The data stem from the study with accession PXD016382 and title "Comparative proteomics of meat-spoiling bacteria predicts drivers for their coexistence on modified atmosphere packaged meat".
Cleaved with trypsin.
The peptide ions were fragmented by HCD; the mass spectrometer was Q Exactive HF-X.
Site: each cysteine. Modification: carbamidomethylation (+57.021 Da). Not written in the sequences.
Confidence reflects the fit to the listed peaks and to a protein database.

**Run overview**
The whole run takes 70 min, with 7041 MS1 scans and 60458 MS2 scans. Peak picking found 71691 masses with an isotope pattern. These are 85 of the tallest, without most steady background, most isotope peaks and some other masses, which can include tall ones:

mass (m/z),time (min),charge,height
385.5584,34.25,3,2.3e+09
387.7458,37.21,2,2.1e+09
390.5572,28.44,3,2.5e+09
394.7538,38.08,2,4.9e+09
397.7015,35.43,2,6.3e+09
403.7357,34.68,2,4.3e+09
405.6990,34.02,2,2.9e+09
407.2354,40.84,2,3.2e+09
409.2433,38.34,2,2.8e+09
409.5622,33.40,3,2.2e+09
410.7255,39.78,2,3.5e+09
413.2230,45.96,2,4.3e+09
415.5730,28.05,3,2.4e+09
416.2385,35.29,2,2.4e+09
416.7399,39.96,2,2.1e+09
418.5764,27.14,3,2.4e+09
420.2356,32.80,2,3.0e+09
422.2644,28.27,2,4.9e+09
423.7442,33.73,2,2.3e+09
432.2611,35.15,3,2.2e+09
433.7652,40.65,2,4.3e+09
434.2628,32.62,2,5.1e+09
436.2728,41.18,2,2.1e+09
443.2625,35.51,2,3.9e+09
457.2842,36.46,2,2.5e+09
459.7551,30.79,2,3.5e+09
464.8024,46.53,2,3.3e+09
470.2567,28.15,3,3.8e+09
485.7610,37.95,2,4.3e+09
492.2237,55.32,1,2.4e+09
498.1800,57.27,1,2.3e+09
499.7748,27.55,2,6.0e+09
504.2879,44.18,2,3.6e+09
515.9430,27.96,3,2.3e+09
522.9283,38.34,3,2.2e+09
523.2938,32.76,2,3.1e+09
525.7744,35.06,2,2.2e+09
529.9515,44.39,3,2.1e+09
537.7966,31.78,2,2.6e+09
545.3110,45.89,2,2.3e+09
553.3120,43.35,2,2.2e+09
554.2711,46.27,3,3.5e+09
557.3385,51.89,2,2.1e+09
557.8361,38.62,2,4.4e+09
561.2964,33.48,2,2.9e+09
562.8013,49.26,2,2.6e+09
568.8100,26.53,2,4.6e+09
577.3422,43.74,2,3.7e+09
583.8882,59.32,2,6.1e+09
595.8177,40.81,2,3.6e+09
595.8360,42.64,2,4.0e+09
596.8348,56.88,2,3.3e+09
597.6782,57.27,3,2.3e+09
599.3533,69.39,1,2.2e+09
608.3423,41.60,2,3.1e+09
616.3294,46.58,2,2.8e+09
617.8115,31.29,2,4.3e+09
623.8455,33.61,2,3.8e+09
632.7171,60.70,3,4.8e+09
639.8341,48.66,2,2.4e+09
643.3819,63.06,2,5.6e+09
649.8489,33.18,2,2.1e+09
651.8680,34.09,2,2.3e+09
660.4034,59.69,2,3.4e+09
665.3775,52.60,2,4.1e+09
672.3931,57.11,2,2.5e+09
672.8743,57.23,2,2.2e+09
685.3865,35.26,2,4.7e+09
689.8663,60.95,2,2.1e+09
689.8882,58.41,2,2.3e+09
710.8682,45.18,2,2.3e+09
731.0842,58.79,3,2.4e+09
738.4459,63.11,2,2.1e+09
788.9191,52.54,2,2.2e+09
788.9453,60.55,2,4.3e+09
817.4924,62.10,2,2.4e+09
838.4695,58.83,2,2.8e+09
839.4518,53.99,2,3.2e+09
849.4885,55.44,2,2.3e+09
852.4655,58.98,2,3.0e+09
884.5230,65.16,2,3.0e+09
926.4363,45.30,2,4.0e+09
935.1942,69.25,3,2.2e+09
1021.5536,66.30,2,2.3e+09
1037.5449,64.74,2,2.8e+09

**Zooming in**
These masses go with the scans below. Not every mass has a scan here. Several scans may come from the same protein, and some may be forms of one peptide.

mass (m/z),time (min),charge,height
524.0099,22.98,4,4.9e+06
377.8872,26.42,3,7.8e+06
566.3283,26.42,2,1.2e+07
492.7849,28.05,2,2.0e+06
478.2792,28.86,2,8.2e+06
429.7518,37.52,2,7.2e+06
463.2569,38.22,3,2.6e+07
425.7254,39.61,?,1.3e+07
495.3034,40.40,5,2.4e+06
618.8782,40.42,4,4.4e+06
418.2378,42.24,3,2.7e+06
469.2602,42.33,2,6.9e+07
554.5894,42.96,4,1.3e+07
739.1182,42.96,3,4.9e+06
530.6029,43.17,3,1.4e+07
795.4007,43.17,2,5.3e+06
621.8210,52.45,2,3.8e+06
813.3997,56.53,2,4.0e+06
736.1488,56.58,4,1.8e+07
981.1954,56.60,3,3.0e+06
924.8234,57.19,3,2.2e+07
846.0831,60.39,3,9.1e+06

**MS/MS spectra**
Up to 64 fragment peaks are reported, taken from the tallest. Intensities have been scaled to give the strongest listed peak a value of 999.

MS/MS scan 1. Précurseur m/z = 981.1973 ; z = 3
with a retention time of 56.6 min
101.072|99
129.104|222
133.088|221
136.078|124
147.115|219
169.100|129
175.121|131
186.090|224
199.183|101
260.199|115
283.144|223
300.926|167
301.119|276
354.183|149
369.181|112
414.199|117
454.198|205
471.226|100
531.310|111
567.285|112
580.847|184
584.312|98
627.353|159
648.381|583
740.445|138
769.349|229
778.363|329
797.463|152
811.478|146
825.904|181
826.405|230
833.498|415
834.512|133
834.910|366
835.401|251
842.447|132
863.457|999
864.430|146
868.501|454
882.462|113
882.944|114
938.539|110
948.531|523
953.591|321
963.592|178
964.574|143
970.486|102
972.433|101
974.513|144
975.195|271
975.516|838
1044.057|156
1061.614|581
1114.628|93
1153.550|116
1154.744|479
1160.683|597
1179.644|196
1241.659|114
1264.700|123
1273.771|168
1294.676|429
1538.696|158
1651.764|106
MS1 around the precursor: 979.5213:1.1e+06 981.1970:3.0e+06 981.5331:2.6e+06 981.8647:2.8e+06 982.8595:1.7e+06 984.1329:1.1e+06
Potential peptides:
#1 QGDIGIGTLHDFDGELIVIDGKPYQIK [99%]
Interpreted peaks:
101.072|99 = a1
129.104|222 = y1-H2O
133.088|221 = none
136.078|124 = Y immonium
147.115|219 = y1
169.100|129 = none
175.121|131 = none
186.090|224 = b2
199.183|101 = none
260.199|115 = y2
283.144|223 = none
300.926|167 = none
301.119|276 = b3
354.183|149 = none
369.181|112 = none
414.199|117 = b4
454.198|205 = b5-NH3
471.226|100 = b5
531.310|111 = y9^2
567.285|112 = b6-NH3
580.847|184 = y10^2
584.312|98 = b6
627.353|159 = none
648.381|583 = y5
740.445|138 = none
769.349|229 = none
778.363|329 = b15^2
797.463|152 = none
811.478|146 = none
825.904|181 = b16-H2O^2
826.405|230 = b16-H2O^2 M+1
833.498|415 = y7
834.512|133 = none
834.910|366 = b16^2
835.401|251 = none
842.447|132 = none
863.457|999 = none
864.430|146 = none
868.501|454 = none
882.462|113 = none
882.944|114 = b17-NH3^2
938.539|110 = none
948.531|523 = y8
953.591|321 = none
963.592|178 = none
964.574|143 = none
970.486|102 = none
972.433|101 = none
974.513|144 = b10-H2O
975.195|271 = precursor-H2O^3
975.516|838 = none
1044.057|156 = y18^2
1061.614|581 = y9
1114.628|93 = none
1153.550|116 = none
1154.744|479 = none
1160.683|597 = y10
1179.644|196 = y21^2
1241.659|114 = none
1264.700|123 = y23^2
1273.771|168 = y11
1294.676|429 = none
1538.696|158 = b15-NH3
1651.764|106 = none

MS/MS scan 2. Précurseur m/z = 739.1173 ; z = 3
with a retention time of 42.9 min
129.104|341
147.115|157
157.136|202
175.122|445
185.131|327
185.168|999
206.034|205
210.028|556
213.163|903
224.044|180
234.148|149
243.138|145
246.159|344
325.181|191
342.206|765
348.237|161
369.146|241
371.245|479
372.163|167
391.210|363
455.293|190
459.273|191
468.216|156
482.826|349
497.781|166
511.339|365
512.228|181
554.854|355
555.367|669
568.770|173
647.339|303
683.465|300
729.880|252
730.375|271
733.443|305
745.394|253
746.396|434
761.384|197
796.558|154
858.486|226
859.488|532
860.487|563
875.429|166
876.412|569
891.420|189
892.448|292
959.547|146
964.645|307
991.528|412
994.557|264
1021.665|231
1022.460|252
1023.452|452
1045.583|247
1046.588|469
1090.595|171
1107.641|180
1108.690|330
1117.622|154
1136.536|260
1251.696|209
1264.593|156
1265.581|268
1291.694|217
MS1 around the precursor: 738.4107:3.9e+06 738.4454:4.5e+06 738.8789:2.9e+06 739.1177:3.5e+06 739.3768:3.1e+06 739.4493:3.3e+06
Potential peptides:
#1 RPVIANQTGGLSGPAIKPVAIR [90%]
Interpreted peaks:
129.104|341 = none
147.115|157 = none
157.136|202 = none
175.122|445 = y1
185.131|327 = none
185.168|999 = none
206.034|205 = none
210.028|556 = none
213.163|903 = none
224.044|180 = none
234.148|149 = none
243.138|145 = none
246.159|344 = none
325.181|191 = none
342.206|765 = none
348.237|161 = none
369.146|241 = none
371.245|479 = none
372.163|167 = none
391.210|363 = none
455.293|190 = none
459.273|191 = none
468.216|156 = none
482.826|349 = y9^2
497.781|166 = b10^2
511.339|365 = y10^2
512.228|181 = none
554.854|355 = y11^2
555.367|669 = y5
568.770|173 = none
647.339|303 = none
683.465|300 = y6
729.880|252 = none
730.375|271 = none
733.443|305 = precursor-NH3^3
745.394|253 = none
746.396|434 = none
761.384|197 = none
796.558|154 = y7
858.486|226 = none
859.488|532 = none
860.487|563 = none
875.429|166 = none
876.412|569 = none
891.420|189 = none
892.448|292 = none
959.547|146 = none
964.645|307 = y9
991.528|412 = none
994.557|264 = b10
1021.665|231 = y10
1022.460|252 = none
1023.452|452 = none
1045.583|247 = none
1046.588|469 = none
1090.595|171 = none
1107.641|180 = b11
1108.690|330 = y11
1117.622|154 = none
1136.536|260 = none
1251.696|209 = b13
1264.593|156 = none
1265.581|268 = none
1291.694|217 = none

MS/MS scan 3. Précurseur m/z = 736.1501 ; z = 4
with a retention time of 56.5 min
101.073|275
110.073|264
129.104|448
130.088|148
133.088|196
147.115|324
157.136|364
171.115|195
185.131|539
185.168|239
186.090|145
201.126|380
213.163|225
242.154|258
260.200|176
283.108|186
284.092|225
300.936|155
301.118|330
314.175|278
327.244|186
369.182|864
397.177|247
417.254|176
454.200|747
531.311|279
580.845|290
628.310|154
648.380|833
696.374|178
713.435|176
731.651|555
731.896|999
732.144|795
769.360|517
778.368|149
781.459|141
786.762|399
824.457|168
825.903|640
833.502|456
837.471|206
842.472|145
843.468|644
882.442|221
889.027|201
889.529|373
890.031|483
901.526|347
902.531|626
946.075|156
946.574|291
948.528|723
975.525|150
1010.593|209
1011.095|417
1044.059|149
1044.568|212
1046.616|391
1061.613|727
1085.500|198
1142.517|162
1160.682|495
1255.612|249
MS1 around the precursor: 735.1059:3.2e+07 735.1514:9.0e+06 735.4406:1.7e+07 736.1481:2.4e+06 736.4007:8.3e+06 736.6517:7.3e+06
The same neutral mass as scan 1, at another charge and at about the same time. Shared peaks include scan 1's y5, y7, y8, y9, y9^2, y10, y10^2 and y18^2.
Potential peptides:
#1 QGDIGIGTLHDFDGELIVIDGKPYQIK [99%]
Interpreted peaks:
101.073|275 = a1
110.073|264 = H immonium
129.104|448 = y1-H2O
130.088|148 = y1-NH3
133.088|196 = none
147.115|324 = y1
157.136|364 = none
171.115|195 = int IG
185.131|539 = none
185.168|239 = int IV-CO
186.090|145 = b2
201.126|380 = none
213.163|225 = int IV
242.154|258 = int QI
260.200|176 = y2
283.108|186 = b3-H2O
284.092|225 = b3-NH3
300.936|155 = none
301.118|330 = b3
314.175|278 = none
327.244|186 = none
369.182|864 = none
397.177|247 = b4-NH3
417.254|176 = y7^2
454.200|747 = b5-NH3
531.311|279 = y9^2
580.845|290 = y10^2
628.310|154 = none
648.380|833 = y5
696.374|178 = y18^3
713.435|176 = none
731.651|555 = precursor-H2O^4
731.896|999 = precursor-NH3^4
732.144|795 = precursor-NH3^4 M+1
769.360|517 = b15-H2O^2
778.368|149 = b15^2
781.459|141 = none
786.762|399 = y21^3
824.457|168 = y22^3
825.903|640 = b16-H2O^2
833.502|456 = y7
837.471|206 = none
842.472|145 = none
843.468|644 = y23^3
882.442|221 = b17-H2O^2
889.027|201 = none
889.529|373 = none
890.031|483 = none
901.526|347 = none
902.531|626 = none
946.075|156 = none
946.574|291 = none
948.528|723 = y8
975.525|150 = y17^2
1010.593|209 = none
1011.095|417 = none
1044.059|149 = y18^2
1044.568|212 = y18^2 M+1
1046.616|391 = none
1061.613|727 = y9
1085.500|198 = none
1142.517|162 = none
1160.682|495 = y10
1255.612|249 = none

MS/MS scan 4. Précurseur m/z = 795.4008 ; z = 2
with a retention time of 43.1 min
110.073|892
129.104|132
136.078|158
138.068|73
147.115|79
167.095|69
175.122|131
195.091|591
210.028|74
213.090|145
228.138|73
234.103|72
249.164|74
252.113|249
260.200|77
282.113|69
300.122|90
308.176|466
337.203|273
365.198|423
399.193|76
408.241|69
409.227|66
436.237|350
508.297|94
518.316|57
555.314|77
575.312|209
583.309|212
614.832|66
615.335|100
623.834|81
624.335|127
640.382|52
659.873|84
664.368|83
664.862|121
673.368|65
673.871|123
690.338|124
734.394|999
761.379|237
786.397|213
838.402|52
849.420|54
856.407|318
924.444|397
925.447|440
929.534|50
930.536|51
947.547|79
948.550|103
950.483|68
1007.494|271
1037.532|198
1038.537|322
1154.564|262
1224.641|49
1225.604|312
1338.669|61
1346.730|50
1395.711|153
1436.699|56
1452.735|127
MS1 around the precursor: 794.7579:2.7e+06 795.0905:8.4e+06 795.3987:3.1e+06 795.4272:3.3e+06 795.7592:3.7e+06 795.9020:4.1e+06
Potential peptides:
#1 HGGIAFGTDPEVAYR [99%]
Interpreted peaks:
110.073|892 = H immonium
129.104|132 = none
136.078|158 = Y immonium
138.068|73 = none
147.115|79 = none
167.095|69 = a2
175.122|131 = y1
195.091|591 = b2
210.028|74 = none
213.090|145 = int DP
228.138|73 = int GGI
234.103|72 = b3-H2O
249.164|74 = none
252.113|249 = b3
260.200|77 = none
282.113|69 = none
300.122|90 = none
308.176|466 = none
337.203|273 = a4
365.198|423 = b4
399.193|76 = none
408.241|69 = a5
409.227|66 = y3
436.237|350 = b5
508.297|94 = y4
518.316|57 = none
555.314|77 = a6
575.312|209 = none
583.309|212 = b6
614.832|66 = none
615.335|100 = none
623.834|81 = none
624.335|127 = none
640.382|52 = none
659.873|84 = none
664.368|83 = none
664.862|121 = none
673.368|65 = none
673.871|123 = none
690.338|124 = none
734.394|999 = y6
761.379|237 = none
786.397|213 = precursor-H2O^2
838.402|52 = b9-H2O
849.420|54 = y7
856.407|318 = b9
924.444|397 = none
925.447|440 = none
929.534|50 = none
930.536|51 = none
947.547|79 = none
948.550|103 = none
950.483|68 = none
1007.494|271 = y9
1037.532|198 = none
1038.537|322 = none
1154.564|262 = y10
1224.641|49 = none
1225.604|312 = y11
1338.669|61 = none
1346.730|50 = none
1395.711|153 = y13
1436.699|56 = none
1452.735|127 = y14
Likely interfering peptide: IGHPIKEATPDSVIYADGEELK, 3+, precursor 794.76. Ions: 147.115 is y1; 260.200 is y2; 308.176 is b3; 518.316 is b5; 575.312 is y5; 690.338 is y6; 761.379 is y7; 924.444 is y8; 947.547 is b9; 1037.532 is y9; 1338.669 is y12

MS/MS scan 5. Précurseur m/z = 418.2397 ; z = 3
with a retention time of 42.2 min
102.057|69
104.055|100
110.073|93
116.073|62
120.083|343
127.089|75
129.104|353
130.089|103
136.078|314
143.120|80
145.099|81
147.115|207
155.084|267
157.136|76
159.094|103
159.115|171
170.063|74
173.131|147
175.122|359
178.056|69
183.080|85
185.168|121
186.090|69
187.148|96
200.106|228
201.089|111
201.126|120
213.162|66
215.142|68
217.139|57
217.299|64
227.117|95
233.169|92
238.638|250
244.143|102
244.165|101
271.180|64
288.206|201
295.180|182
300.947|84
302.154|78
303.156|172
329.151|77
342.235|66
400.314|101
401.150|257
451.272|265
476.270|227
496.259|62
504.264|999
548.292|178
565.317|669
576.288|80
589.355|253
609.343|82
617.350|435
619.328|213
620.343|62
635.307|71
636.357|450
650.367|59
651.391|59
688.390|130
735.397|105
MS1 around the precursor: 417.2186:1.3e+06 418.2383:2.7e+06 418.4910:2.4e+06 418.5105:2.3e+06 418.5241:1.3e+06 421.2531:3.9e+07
Potential peptides:
#1 SRPYIANYLR [99%]
Interpreted peaks:
102.057|69 = none
104.055|100 = none
110.073|93 = none
116.073|62 = none
120.083|343 = none
127.089|75 = none
129.104|353 = none
130.089|103 = none
136.078|314 = Y immonium
143.120|80 = none
145.099|81 = none
147.115|207 = none
155.084|267 = none
157.136|76 = none
159.094|103 = none
159.115|171 = none
170.063|74 = none
173.131|147 = none
175.122|359 = y1
178.056|69 = none
183.080|85 = none
185.168|121 = none
186.090|69 = int AN
187.148|96 = none
200.106|228 = none
201.089|111 = none
201.126|120 = none
213.162|66 = none
215.142|68 = none
217.139|57 = none
217.299|64 = none
227.117|95 = b2-NH3
233.169|92 = none
238.638|250 = none
244.143|102 = b2
244.165|101 = none
271.180|64 = y2-NH3
288.206|201 = y2
295.180|182 = none
300.947|84 = none
302.154|78 = none
303.156|172 = none
329.151|77 = none
342.235|66 = none
400.314|101 = none
401.150|257 = none
451.272|265 = y3
476.270|227 = a4
496.259|62 = none
504.264|999 = b4
548.292|178 = y4-NH3
565.317|669 = y4
576.288|80 = none
589.355|253 = a5
609.343|82 = none
617.350|435 = b5
619.328|213 = y5-NH3
620.343|62 = none
635.307|71 = none
636.357|450 = y5
650.367|59 = none
651.391|59 = none
688.390|130 = b6
735.397|105 = none

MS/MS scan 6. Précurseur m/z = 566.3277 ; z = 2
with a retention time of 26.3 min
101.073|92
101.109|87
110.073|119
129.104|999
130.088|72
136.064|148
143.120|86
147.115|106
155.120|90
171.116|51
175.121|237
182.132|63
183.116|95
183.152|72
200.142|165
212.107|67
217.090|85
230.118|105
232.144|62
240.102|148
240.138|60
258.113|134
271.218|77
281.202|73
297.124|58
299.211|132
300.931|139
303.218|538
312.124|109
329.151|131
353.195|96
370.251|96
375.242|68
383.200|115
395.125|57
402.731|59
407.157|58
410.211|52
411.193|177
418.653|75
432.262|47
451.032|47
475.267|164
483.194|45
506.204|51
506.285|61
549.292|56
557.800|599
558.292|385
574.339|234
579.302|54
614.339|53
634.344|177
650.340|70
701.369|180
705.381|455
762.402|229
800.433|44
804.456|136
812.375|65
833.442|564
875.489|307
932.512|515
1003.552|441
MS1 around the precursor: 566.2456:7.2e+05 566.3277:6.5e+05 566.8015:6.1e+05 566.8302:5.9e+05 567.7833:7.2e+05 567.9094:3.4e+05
Potential peptides:
#1 KAVAQQMTVR [99%]
Interpreted peaks:
101.073|92 = Q immonium
101.109|87 = a1
110.073|119 = none
129.104|999 = none
130.088|72 = none
136.064|148 = none
143.120|86 = none
147.115|106 = none
155.120|90 = none
171.116|51 = none
175.121|237 = y1
182.132|63 = b2-H2O
183.116|95 = b2-NH3
183.152|72 = none
200.142|165 = b2
212.107|67 = none
217.090|85 = none
230.118|105 = none
232.144|62 = none
240.102|148 = none
240.138|60 = none
258.113|134 = none
271.218|77 = a3
281.202|73 = b3-H2O
297.124|58 = none
299.211|132 = b3
300.931|139 = none
303.218|538 = none
312.124|109 = none
329.151|131 = none
353.195|96 = none
370.251|96 = b4
375.242|68 = y3
383.200|115 = none
395.125|57 = none
402.731|59 = none
407.157|58 = none
410.211|52 = none
411.193|177 = none
418.653|75 = none
432.262|47 = none
451.032|47 = none
475.267|164 = none
483.194|45 = none
506.204|51 = none
506.285|61 = y4
549.292|56 = none
557.800|599 = none
558.292|385 = none
574.339|234 = none
579.302|54 = none
614.339|53 = none
634.344|177 = y5
650.340|70 = none
701.369|180 = none
705.381|455 = none
762.402|229 = y6
800.433|44 = none
804.456|136 = none
812.375|65 = none
833.442|564 = y7
875.489|307 = none
932.512|515 = y8
1003.552|441 = y9
Likely interfering peptide: QEAVMVGDKR, 2+, precursor 566.80. Ions: 258.113 is b2; 303.218 is y2; 329.151 is b3; 475.267 is y4; 574.339 is y5; 705.381 is y6; 804.456 is y7; 875.489 is y8

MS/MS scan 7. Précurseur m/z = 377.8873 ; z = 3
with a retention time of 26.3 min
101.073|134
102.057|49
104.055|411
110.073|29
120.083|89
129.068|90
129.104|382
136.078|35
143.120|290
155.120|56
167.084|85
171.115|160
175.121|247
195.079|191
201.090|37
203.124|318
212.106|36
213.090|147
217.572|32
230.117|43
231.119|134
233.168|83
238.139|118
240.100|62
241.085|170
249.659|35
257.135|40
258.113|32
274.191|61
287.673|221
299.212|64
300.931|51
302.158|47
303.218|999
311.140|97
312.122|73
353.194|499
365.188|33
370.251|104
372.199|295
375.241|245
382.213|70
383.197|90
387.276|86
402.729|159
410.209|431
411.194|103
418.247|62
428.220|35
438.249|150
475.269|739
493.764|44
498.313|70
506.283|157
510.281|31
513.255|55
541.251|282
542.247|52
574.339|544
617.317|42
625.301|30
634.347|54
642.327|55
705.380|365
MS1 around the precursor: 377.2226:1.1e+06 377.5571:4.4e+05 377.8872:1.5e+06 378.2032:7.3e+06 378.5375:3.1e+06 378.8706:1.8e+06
Same neutral mass as scan 6, in a different charge state and at about the same time. Recurring here: that scan's b3, b4, y1, y3, y4 and y5.
Potential peptides:
#1 KAVAQQMTVR [99%]
Interpreted peaks:
101.073|134 = Q immonium
102.057|49 = none
104.055|411 = M immonium
110.073|29 = none
120.083|89 = none
129.068|90 = none
129.104|382 = none
136.078|35 = none
143.120|290 = none
155.120|56 = none
167.084|85 = none
171.115|160 = none
175.121|247 = y1
195.079|191 = none
201.090|37 = none
203.124|318 = none
212.106|36 = none
213.090|147 = none
217.572|32 = none
230.117|43 = none
231.119|134 = none
233.168|83 = none
238.139|118 = none
240.100|62 = none
241.085|170 = none
249.659|35 = b5^2
257.135|40 = none
258.113|32 = none
274.191|61 = y2
287.673|221 = none
299.212|64 = b3
300.931|51 = none
302.158|47 = none
303.218|999 = none
311.140|97 = none
312.122|73 = none
353.194|499 = none
365.188|33 = none
370.251|104 = b4
372.199|295 = none
375.241|245 = y3
382.213|70 = none
383.197|90 = none
387.276|86 = none
402.729|159 = none
410.209|431 = none
411.194|103 = none
418.247|62 = none
428.220|35 = none
438.249|150 = none
475.269|739 = none
493.764|44 = y9-NH3^2
498.313|70 = b5
506.283|157 = y4
510.281|31 = none
513.255|55 = none
541.251|282 = none
542.247|52 = none
574.339|544 = none
617.317|42 = y5-NH3
625.301|30 = none
634.347|54 = y5
642.327|55 = none
705.380|365 = none
Likely interfering peptide: QEAVMVGDKR, 3+, precursor 378.20. Ions: 258.113 is b2; 303.218 is y2; 418.247 is y3; 428.220 is b4; 475.269 is y4; 574.339 is y5; 705.380 is y6

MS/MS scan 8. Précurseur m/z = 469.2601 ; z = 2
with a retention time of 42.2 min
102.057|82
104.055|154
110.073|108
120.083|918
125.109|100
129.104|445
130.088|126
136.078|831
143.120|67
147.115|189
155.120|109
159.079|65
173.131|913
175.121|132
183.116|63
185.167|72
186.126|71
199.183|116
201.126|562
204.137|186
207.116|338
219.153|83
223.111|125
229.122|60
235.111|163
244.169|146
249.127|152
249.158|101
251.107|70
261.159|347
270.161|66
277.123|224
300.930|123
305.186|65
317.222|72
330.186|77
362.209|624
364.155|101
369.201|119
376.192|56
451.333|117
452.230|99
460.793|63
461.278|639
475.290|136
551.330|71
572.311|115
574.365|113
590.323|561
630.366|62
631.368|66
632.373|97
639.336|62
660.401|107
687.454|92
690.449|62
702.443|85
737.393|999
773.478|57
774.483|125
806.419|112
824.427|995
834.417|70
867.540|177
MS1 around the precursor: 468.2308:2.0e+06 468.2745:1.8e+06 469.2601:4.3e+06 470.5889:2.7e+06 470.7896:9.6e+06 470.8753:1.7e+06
Potential peptides:
#1 LSFEVTGGK [99%]
Interpreted peaks:
102.057|82 = E immonium
104.055|154 = none
110.073|108 = none
120.083|918 = F immonium
125.109|100 = none
129.104|445 = y1-H2O
130.088|126 = y1-NH3
136.078|831 = none
143.120|67 = none
147.115|189 = y1
155.120|109 = none
159.079|65 = int TG
173.131|913 = a2
175.121|132 = none
183.116|63 = b2-H2O
185.167|72 = none
186.126|71 = y2-H2O
199.183|116 = none
201.126|562 = b2
204.137|186 = y2
207.116|338 = int SF-CO
219.153|83 = none
223.111|125 = none
229.122|60 = int EV
235.111|163 = int SF
244.169|146 = none
249.127|152 = int FE-CO
249.158|101 = none
251.107|70 = none
261.159|347 = y3
270.161|66 = none
277.123|224 = int FE
300.930|123 = none
305.186|65 = none
317.222|72 = none
330.186|77 = b3-H2O
362.209|624 = y4
364.155|101 = int SFE
369.201|119 = y7^2
376.192|56 = int FEV
451.333|117 = none
452.230|99 = none
460.793|63 = none
461.278|639 = y5
475.290|136 = none
551.330|71 = none
572.311|115 = y6-H2O
574.365|113 = none
590.323|561 = y6
630.366|62 = none
631.368|66 = none
632.373|97 = none
639.336|62 = none
660.401|107 = none
687.454|92 = none
690.449|62 = none
702.443|85 = none
737.393|999 = y7
773.478|57 = none
774.483|125 = none
806.419|112 = y8-H2O
824.427|995 = y8
834.417|70 = none
867.540|177 = none
Likely interfering peptide: YSLVAVASK, 2+, precursor 469.28. Ions: 251.107 is b2; 305.186 is y3; 574.365 is y6; 687.454 is y7; 774.483 is y8

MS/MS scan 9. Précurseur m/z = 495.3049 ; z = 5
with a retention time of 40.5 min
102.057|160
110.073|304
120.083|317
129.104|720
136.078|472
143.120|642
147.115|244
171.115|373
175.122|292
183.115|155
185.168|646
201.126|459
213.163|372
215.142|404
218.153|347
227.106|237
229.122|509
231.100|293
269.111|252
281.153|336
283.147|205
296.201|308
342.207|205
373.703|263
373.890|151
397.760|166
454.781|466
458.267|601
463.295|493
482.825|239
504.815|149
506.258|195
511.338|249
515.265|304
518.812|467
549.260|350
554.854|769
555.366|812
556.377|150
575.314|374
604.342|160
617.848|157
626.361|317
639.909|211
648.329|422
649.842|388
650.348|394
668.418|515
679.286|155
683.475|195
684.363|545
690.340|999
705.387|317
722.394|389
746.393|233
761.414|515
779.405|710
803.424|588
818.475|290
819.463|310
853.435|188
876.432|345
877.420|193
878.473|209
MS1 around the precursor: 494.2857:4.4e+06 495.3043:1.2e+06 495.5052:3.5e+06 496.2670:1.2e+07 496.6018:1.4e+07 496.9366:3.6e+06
Relative to scan 2, the neutral mass is about 257.16 Da heavier. Recurring here: scan 2's y1, y5, y9^2, y10^2 and y11^2. Moved by the same mass, divided by the ion's charge: scan 2's b10^2 to 626.361 (b12^2 here).
Potential peptides:
#1 TRRPVIANQTGGLSGPAIKPVAIR [90%]
Interpreted peaks:
102.057|160 = none
110.073|304 = none
120.083|317 = none
129.104|720 = none
136.078|472 = none
143.120|642 = none
147.115|244 = none
171.115|373 = none
175.122|292 = y1
183.115|155 = none
185.168|646 = none
201.126|459 = none
213.163|372 = none
215.142|404 = none
218.153|347 = none
227.106|237 = none
229.122|509 = none
231.100|293 = none
269.111|252 = none
281.153|336 = none
283.147|205 = none
296.201|308 = none
342.207|205 = none
373.703|263 = none
373.890|151 = none
397.760|166 = b7^2
454.781|466 = b8^2
458.267|601 = none
463.295|493 = none
482.825|239 = y9^2
504.815|149 = none
506.258|195 = none
511.338|249 = y10^2
515.265|304 = none
518.812|467 = b9^2
549.260|350 = none
554.854|769 = y11^2
555.366|812 = y5
556.377|150 = none
575.314|374 = none
604.342|160 = none
617.848|157 = b12-NH3^2
626.361|317 = b12^2
639.909|211 = y13^2
648.329|422 = none
649.842|388 = none
650.348|394 = none
668.418|515 = y14^2
679.286|155 = none
683.475|195 = none
684.363|545 = none
690.340|999 = none
705.387|317 = none
722.394|389 = none
746.393|233 = none
761.414|515 = none
779.405|710 = none
803.424|588 = none
818.475|290 = none
819.463|310 = none
853.435|188 = none
876.432|345 = none
877.420|193 = none
878.473|209 = none
Likely interfering peptide: TKEVPELDDELAK, 3+, precursor 496.27. Ions: 147.115 is y1; 218.153 is y2; 458.267 is b4; 575.314 is y5; 684.363 is b6; 690.340 is y6; 803.424 is y7

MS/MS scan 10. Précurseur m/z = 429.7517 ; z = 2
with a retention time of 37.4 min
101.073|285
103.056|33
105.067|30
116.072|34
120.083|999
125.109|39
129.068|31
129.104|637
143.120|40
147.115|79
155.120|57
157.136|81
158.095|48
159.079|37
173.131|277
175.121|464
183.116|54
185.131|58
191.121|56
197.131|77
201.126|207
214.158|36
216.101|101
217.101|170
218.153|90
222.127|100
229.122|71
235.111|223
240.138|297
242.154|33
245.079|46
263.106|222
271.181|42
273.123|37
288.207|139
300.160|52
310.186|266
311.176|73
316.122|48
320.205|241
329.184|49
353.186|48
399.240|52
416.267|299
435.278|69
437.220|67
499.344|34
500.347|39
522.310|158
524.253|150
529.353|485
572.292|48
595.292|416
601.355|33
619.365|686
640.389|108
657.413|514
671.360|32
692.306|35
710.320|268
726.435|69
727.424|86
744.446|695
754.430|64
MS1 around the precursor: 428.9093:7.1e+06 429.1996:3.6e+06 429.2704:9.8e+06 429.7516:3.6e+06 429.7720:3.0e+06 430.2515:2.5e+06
Potential peptides:
#1 (pyro)-QKPSFIR [99%]
Interpreted peaks:
101.073|285 = Q immonium
103.056|33 = none
105.067|30 = none
116.072|34 = none
120.083|999 = F immonium
125.109|39 = none
129.068|31 = none
129.104|637 = none
143.120|40 = none
147.115|79 = none
155.120|57 = none
157.136|81 = none
158.095|48 = y1-NH3
159.079|37 = none
173.131|277 = none
175.121|464 = y1
183.116|54 = none
185.131|58 = none
191.121|56 = none
197.131|77 = none
201.126|207 = none
214.158|36 = none
216.101|101 = none
217.101|170 = none
218.153|90 = none
222.127|100 = b2-H2O
229.122|71 = none
235.111|223 = none
240.138|297 = b2
242.154|33 = none
245.079|46 = none
263.106|222 = none
271.181|42 = y2-NH3
273.123|37 = none
288.207|139 = y2
300.160|52 = none
310.186|266 = y5^2
311.176|73 = none
316.122|48 = none
320.205|241 = none
329.184|49 = none
353.186|48 = none
399.240|52 = none
416.267|299 = none
435.278|69 = y3
437.220|67 = none
499.344|34 = none
500.347|39 = none
522.310|158 = y4
524.253|150 = none
529.353|485 = none
572.292|48 = none
595.292|416 = none
601.355|33 = y5-H2O
619.365|686 = y5
640.389|108 = none
657.413|514 = none
671.360|32 = none
692.306|35 = none
710.320|268 = none
726.435|69 = none
727.424|86 = none
744.446|695 = none
754.430|64 = none

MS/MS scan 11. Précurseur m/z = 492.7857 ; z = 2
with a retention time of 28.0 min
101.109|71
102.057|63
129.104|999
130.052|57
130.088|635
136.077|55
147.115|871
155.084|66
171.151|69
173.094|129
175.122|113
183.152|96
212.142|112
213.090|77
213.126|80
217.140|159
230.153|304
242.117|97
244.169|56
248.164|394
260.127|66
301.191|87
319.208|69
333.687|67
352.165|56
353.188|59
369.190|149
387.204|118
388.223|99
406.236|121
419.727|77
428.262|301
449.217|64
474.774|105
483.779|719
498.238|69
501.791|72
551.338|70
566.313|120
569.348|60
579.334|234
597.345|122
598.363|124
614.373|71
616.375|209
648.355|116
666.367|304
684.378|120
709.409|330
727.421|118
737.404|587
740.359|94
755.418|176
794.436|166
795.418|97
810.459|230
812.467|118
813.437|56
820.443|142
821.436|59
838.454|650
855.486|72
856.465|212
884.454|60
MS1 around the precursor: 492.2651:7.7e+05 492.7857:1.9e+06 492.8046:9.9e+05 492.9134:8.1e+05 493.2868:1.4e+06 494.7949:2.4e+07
Potential peptides:
#1 TKALHGTTR [50%]
#2 anything else [50%]
Interpreted peaks:
101.109|71 = K immonium
102.057|63 = none
129.104|999 = none
130.052|57 = none
130.088|635 = none
136.077|55 = none
147.115|871 = none
155.084|66 = none
171.151|69 = none
173.094|129 = none
175.122|113 = y1
183.152|96 = none
212.142|112 = b2-H2O
213.090|77 = none
213.126|80 = b2-NH3
217.140|159 = none
230.153|304 = b2
242.117|97 = int GTT-H2O
244.169|56 = none
248.164|394 = none
260.127|66 = int GTT
301.191|87 = b3
319.208|69 = none
333.687|67 = none
352.165|56 = none
353.188|59 = none
369.190|149 = none
387.204|118 = none
388.223|99 = none
406.236|121 = none
419.727|77 = none
428.262|301 = none
449.217|64 = none
474.774|105 = none
483.779|719 = none
498.238|69 = none
501.791|72 = none
551.338|70 = b5
566.313|120 = none
569.348|60 = none
579.334|234 = none
597.345|122 = none
598.363|124 = none
614.373|71 = none
616.375|209 = none
648.355|116 = none
666.367|304 = none
684.378|120 = none
709.409|330 = b7
727.421|118 = none
737.404|587 = none
740.359|94 = none
755.418|176 = none
794.436|166 = none
795.418|97 = none
810.459|230 = b8
812.467|118 = none
813.437|56 = none
820.443|142 = none
821.436|59 = none
838.454|650 = none
855.486|72 = none
856.465|212 = none
884.454|60 = none

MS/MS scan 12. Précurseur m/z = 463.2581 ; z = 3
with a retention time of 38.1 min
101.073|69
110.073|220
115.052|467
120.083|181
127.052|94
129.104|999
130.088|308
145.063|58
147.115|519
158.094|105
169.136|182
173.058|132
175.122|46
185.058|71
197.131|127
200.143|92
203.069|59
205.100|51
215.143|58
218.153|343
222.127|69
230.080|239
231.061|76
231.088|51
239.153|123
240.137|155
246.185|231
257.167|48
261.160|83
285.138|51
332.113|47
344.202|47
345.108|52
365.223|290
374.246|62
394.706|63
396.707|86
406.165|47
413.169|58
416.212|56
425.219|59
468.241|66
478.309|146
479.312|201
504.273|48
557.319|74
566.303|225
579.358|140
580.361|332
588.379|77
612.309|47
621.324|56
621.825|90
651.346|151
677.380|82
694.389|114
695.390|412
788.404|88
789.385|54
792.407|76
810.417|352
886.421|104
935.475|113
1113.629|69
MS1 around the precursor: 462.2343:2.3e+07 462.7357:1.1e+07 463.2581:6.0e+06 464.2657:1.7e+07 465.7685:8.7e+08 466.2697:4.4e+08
Potential peptides:
#1 KQPVFHFEEVK [99%]
Interpreted peaks:
101.073|69 = Q immonium
110.073|220 = H immonium
115.052|467 = none
120.083|181 = F immonium
127.052|94 = none
129.104|999 = y1-H2O
130.088|308 = y1-NH3
145.063|58 = none
147.115|519 = y1
158.094|105 = none
169.136|182 = none
173.058|132 = none
175.122|46 = none
185.058|71 = none
197.131|127 = none
200.143|92 = none
203.069|59 = none
205.100|51 = none
215.143|58 = none
218.153|343 = none
222.127|69 = none
230.080|239 = none
231.061|76 = none
231.088|51 = none
239.153|123 = b2-H2O
240.137|155 = b2-NH3
246.185|231 = y2
257.167|48 = b2
261.160|83 = none
285.138|51 = none
332.113|47 = none
344.202|47 = int PVF
345.108|52 = none
365.223|290 = none
374.246|62 = none
394.706|63 = y6^2
396.707|86 = none
406.165|47 = int FEE
413.169|58 = none
416.212|56 = none
425.219|59 = none
468.241|66 = y7^2
478.309|146 = none
479.312|201 = none
504.273|48 = y4
557.319|74 = none
566.303|225 = y9^2
579.358|140 = none
580.361|332 = none
588.379|77 = none
612.309|47 = none
621.324|56 = b10^2
621.825|90 = y10-NH3^2
651.346|151 = y5
677.380|82 = none
694.389|114 = none
695.390|412 = none
788.404|88 = y6
789.385|54 = none
792.407|76 = none
810.417|352 = none
886.421|104 = none
935.475|113 = y7
1113.629|69 = none
Likely interfering peptide: GGDDTLFAK, 2+, precursor 462.23. Ions: 115.052 is b2; 218.153 is y2; 230.080 is b3; 345.108 is b4; 365.223 is y3; 478.309 is y4; 579.358 is y5; 694.389 is y6

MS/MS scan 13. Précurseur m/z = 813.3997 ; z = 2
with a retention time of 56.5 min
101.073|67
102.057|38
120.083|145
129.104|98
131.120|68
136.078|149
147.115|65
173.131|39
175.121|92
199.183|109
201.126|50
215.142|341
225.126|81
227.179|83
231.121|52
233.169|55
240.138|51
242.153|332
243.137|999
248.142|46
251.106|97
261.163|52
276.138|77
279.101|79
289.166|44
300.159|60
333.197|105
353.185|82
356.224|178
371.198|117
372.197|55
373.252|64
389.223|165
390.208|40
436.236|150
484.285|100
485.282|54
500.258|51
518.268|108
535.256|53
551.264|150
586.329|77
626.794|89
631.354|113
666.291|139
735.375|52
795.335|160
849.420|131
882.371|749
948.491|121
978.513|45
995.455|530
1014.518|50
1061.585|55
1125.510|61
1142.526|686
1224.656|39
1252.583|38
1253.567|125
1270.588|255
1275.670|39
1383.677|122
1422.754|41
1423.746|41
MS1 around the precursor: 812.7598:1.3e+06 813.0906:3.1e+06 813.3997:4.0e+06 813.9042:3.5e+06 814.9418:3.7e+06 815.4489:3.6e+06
Potential peptides:
#1 IEIQFLSEDDFNR [90%]
Interpreted peaks:
101.073|67 = Q immonium
102.057|38 = E immonium
120.083|145 = F immonium
129.104|98 = none
131.120|68 = none
136.078|149 = none
147.115|65 = none
173.131|39 = int LS-CO
175.121|92 = y1
199.183|109 = none
201.126|50 = int LS
215.142|341 = a2
225.126|81 = b2-H2O
227.179|83 = none
231.121|52 = none
233.169|55 = int FL-CO
240.138|51 = none
242.153|332 = int IQ
243.137|999 = b2
248.142|46 = int QF-CO
251.106|97 = none
261.163|52 = int FL
276.138|77 = int QF
279.101|79 = none
289.166|44 = y2
300.159|60 = none
333.197|105 = none
353.185|82 = int EIQ-H2O
356.224|178 = b3
371.198|117 = int EIQ
372.197|55 = none
373.252|64 = none
389.223|165 = int IQF
390.208|40 = none
436.236|150 = y3
484.285|100 = b4
485.282|54 = none
500.258|51 = none
518.268|108 = int EIQF
535.256|53 = none
551.264|150 = y4
586.329|77 = none
626.794|89 = y10-H2O^2
631.354|113 = b5
666.291|139 = y5
735.375|52 = none
795.335|160 = y6
849.420|131 = none
882.371|749 = y7
948.491|121 = none
978.513|45 = none
995.455|530 = y8
1014.518|50 = none
1061.585|55 = none
1125.510|61 = y9-NH3
1142.526|686 = y9
1224.656|39 = none
1252.583|38 = y10-H2O
1253.567|125 = y10-NH3
1270.588|255 = y10
1275.670|39 = none
1383.677|122 = y11
1422.754|41 = none
1423.746|41 = none

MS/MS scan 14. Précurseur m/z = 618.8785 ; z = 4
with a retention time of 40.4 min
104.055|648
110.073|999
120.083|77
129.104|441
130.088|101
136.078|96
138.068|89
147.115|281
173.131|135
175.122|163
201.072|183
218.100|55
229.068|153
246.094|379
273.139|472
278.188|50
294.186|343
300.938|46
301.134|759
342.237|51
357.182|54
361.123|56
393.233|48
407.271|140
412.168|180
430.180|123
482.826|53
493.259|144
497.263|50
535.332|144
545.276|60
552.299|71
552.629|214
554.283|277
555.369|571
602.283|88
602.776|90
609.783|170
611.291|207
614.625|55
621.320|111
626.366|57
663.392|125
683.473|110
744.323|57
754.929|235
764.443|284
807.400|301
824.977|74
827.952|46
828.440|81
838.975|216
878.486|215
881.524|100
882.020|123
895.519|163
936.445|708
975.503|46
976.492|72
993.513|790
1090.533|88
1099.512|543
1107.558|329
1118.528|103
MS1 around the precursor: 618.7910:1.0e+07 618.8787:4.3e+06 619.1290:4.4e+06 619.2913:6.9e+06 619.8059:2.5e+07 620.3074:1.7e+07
Same neutral mass as scan 9, in a different charge state and at about the same time. Shared peaks include scan 9's y1, y5 and y9^2.
Potential peptides:
#1 TRRPVIANQTGGLSGPAIKPVAIR [60%]
#2 anything else [40%]
Interpreted peaks:
104.055|648 = none
110.073|999 = none
120.083|77 = none
129.104|441 = none
130.088|101 = none
136.078|96 = none
138.068|89 = none
147.115|281 = none
173.131|135 = none
175.122|163 = y1
201.072|183 = none
218.100|55 = none
229.068|153 = none
246.094|379 = none
273.139|472 = none
278.188|50 = y5^2
294.186|343 = none
300.938|46 = none
301.134|759 = none
342.237|51 = y6^2
357.182|54 = none
361.123|56 = none
393.233|48 = none
407.271|140 = none
412.168|180 = none
430.180|123 = none
482.826|53 = y9^2
493.259|144 = none
497.263|50 = none
535.332|144 = none
545.276|60 = none
552.299|71 = none
552.629|214 = none
554.283|277 = none
555.369|571 = y5
602.283|88 = none
602.776|90 = none
609.783|170 = none
611.291|207 = none
614.625|55 = precursor-NH3^4
621.320|111 = none
626.366|57 = none
663.392|125 = none
683.473|110 = y6
744.323|57 = none
754.929|235 = b15^2
764.443|284 = none
807.400|301 = none
824.977|74 = none
827.952|46 = none
828.440|81 = none
838.975|216 = b17^2
878.486|215 = none
881.524|100 = none
882.020|123 = none
895.519|163 = b18^2
936.445|708 = none
975.503|46 = none
976.492|72 = none
993.513|790 = none
1090.533|88 = none
1099.512|543 = none
1107.558|329 = none
1118.528|103 = none
Likely interfering peptide: HYEWQGFNR, 2+, precursor 618.79. Ions: 301.134 is b2; 430.180 is b3; 493.259 is y4; 621.320 is y5; 744.323 is b5; 807.400 is y6; 936.445 is y7; 1099.512 is y8

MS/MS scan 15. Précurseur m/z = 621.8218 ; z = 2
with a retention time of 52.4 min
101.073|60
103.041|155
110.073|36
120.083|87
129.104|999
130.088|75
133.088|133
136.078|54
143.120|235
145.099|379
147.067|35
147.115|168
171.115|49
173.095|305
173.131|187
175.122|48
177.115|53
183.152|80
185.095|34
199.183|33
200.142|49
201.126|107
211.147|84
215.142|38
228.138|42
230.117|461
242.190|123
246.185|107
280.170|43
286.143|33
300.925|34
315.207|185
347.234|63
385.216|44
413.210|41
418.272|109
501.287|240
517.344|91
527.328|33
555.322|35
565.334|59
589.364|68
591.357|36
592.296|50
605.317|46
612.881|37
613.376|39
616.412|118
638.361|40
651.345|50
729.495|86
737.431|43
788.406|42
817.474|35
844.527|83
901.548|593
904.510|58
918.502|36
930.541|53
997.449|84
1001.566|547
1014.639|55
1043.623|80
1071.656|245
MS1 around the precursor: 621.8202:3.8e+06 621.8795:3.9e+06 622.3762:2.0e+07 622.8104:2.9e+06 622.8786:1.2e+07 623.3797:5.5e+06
Relative to scan 12, this peptide measures about 145.12 Da lighter. Recurring here: that scan's y1, y2, y5 and y6.
Potential peptides:
#1 (pyro)-QPVFHFEEVK [90%]
Interpreted peaks:
101.073|60 = Q immonium
103.041|155 = none
110.073|36 = H immonium
120.083|87 = F immonium
129.104|999 = y1-H2O
130.088|75 = y1-NH3
133.088|133 = none
136.078|54 = none
143.120|235 = none
145.099|379 = none
147.067|35 = none
147.115|168 = y1
171.115|49 = none
173.095|305 = none
173.131|187 = none
175.122|48 = none
177.115|53 = none
183.152|80 = none
185.095|34 = none
199.183|33 = none
200.142|49 = none
201.126|107 = none
211.147|84 = none
215.142|38 = none
228.138|42 = none
230.117|461 = none
242.190|123 = none
246.185|107 = y2
280.170|43 = a3
286.143|33 = none
300.925|34 = none
315.207|185 = none
347.234|63 = none
385.216|44 = none
413.210|41 = none
418.272|109 = none
501.287|240 = none
517.344|91 = none
527.328|33 = none
555.322|35 = none
565.334|59 = none
589.364|68 = none
591.357|36 = none
592.296|50 = b5
605.317|46 = none
612.881|37 = none
613.376|39 = none
616.412|118 = none
638.361|40 = none
651.345|50 = y5
729.495|86 = none
737.431|43 = none
788.406|42 = y6
817.474|35 = none
844.527|83 = none
901.548|593 = none
904.510|58 = none
918.502|36 = none
930.541|53 = none
997.449|84 = b8
1001.566|547 = none
1014.639|55 = none
1043.623|80 = none
1071.656|245 = none
Likely interfering peptide: TAGIGDIVVATVK, 2+, precursor 622.38. Ions: 173.095 is b2; 230.117 is b3; 347.234 is y3; 418.272 is y4; 517.344 is y5; 616.412 is y6; 729.495 is y7; 844.527 is y8; 901.548 is y9; 1014.639 is y10; 1071.656 is y11

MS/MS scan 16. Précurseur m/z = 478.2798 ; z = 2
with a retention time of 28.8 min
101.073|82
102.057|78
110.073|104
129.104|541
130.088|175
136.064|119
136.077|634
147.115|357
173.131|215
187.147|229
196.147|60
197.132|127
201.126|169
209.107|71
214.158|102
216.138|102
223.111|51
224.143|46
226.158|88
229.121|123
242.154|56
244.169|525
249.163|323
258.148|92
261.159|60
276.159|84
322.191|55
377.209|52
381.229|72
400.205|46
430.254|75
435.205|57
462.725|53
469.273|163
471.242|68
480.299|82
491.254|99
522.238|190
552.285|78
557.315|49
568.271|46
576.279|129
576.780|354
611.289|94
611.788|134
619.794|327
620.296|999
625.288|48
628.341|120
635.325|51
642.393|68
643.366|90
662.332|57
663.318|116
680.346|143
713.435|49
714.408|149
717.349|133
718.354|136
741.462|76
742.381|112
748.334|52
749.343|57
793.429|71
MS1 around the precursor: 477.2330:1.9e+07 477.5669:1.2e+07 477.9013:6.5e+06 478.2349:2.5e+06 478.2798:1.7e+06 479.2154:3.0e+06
Potential peptides:
#1 QLAYVHPK [99%]
Interpreted peaks:
101.073|82 = a1
102.057|78 = none
110.073|104 = H immonium
129.104|541 = y1-H2O
130.088|175 = y1-NH3
136.064|119 = none
136.077|634 = Y immonium
147.115|357 = y1
173.131|215 = none
187.147|229 = none
196.147|60 = none
197.132|127 = none
201.126|169 = none
209.107|71 = none
214.158|102 = a2
216.138|102 = none
223.111|51 = none
224.143|46 = b2-H2O
226.158|88 = y2-H2O
229.121|123 = none
242.154|56 = b2
244.169|525 = y2
249.163|323 = none
258.148|92 = none
261.159|60 = none
276.159|84 = none
322.191|55 = none
377.209|52 = none
381.229|72 = y3
400.205|46 = int YVH
430.254|75 = none
435.205|57 = none
462.725|53 = none
469.273|163 = precursor-H2O^2
471.242|68 = int AYVH
480.299|82 = y4
491.254|99 = none
522.238|190 = none
552.285|78 = none
557.315|49 = b5-H2O
568.271|46 = none
576.279|129 = none
576.780|354 = none
611.289|94 = none
611.788|134 = none
619.794|327 = none
620.296|999 = none
625.288|48 = none
628.341|120 = none
635.325|51 = none
642.393|68 = none
643.366|90 = y5
662.332|57 = none
663.318|116 = none
680.346|143 = none
713.435|49 = none
714.408|149 = y6
717.349|133 = none
718.354|136 = none
741.462|76 = none
742.381|112 = none
748.334|52 = none
749.343|57 = none
793.429|71 = none

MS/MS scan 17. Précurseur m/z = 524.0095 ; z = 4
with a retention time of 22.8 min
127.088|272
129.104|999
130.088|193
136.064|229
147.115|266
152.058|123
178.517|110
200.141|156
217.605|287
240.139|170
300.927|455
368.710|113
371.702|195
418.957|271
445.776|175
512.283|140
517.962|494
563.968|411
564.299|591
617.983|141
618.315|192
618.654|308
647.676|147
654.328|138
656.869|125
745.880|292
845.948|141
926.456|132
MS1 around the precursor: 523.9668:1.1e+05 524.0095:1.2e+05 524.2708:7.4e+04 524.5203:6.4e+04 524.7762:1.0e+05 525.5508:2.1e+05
Potential peptides: none found

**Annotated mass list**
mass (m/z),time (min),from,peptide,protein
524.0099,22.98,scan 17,unassigned,-
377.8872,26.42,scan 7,KAVAQQMTVR,parB
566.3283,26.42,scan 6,KAVAQQMTVR,parB
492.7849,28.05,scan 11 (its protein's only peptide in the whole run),TKALHGTTR (only a guess),"rplF, if the peptide is right (rests on one peptide)"
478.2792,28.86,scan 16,QLAYVHPK,steT
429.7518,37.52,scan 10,(pyro)-QKPSFIR,parB
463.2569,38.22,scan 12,KQPVFHFEEVK,budA
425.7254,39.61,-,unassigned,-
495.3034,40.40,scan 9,TRRPVIANQTGGLSGPAIKPVAIR,pyrD
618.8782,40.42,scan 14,TRRPVIANQTGGLSGPAIKPVAIR (uncertain),"pyrD, if the peptide is right"
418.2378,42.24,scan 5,SRPYIANYLR,parB
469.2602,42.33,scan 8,LSFEVTGGK,budA
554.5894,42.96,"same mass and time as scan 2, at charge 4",RPVIANQTGGLSGPAIKPVAIR,pyrD
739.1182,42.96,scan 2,RPVIANQTGGLSGPAIKPVAIR,pyrD
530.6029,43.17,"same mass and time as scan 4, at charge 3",HGGIAFGTDPEVAYR,pyrD
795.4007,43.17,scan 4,HGGIAFGTDPEVAYR,pyrD
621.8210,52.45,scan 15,(pyro)-QPVFHFEEVK,budA
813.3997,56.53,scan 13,IEIQFLSEDDFNR,parB
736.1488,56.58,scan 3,QGDIGIGTLHDFDGELIVIDGKPYQIK,budA
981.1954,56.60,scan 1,QGDIGIGTLHDFDGELIVIDGKPYQIK,budA
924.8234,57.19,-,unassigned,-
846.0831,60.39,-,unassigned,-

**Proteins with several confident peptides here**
- Scans 1, 3, 8, 12 and 15: 4 peptides of Alpha-acetolactate decarboxylase (budA, A0A1D2KW41). These scans cover residues 35-61, 87-95 and 148-158 of its 240 residues.
- Scans 2, 4 and 9: 3 peptides of Dihydroorotate dehydrogenase (pyrD, A0A1D2LED0). These scans cover residues 136-150 and 204-227 of its 308 residues. Scan 14 may belong here too.
- Scans 5, 6, 7, 10 and 13: 4 peptides of Chromosome partitioning protein ParB (parB, A0A1D2LMS2). These scans cover residues 149-158, 198-207, 233-239 and 264-276 of its 285 residues.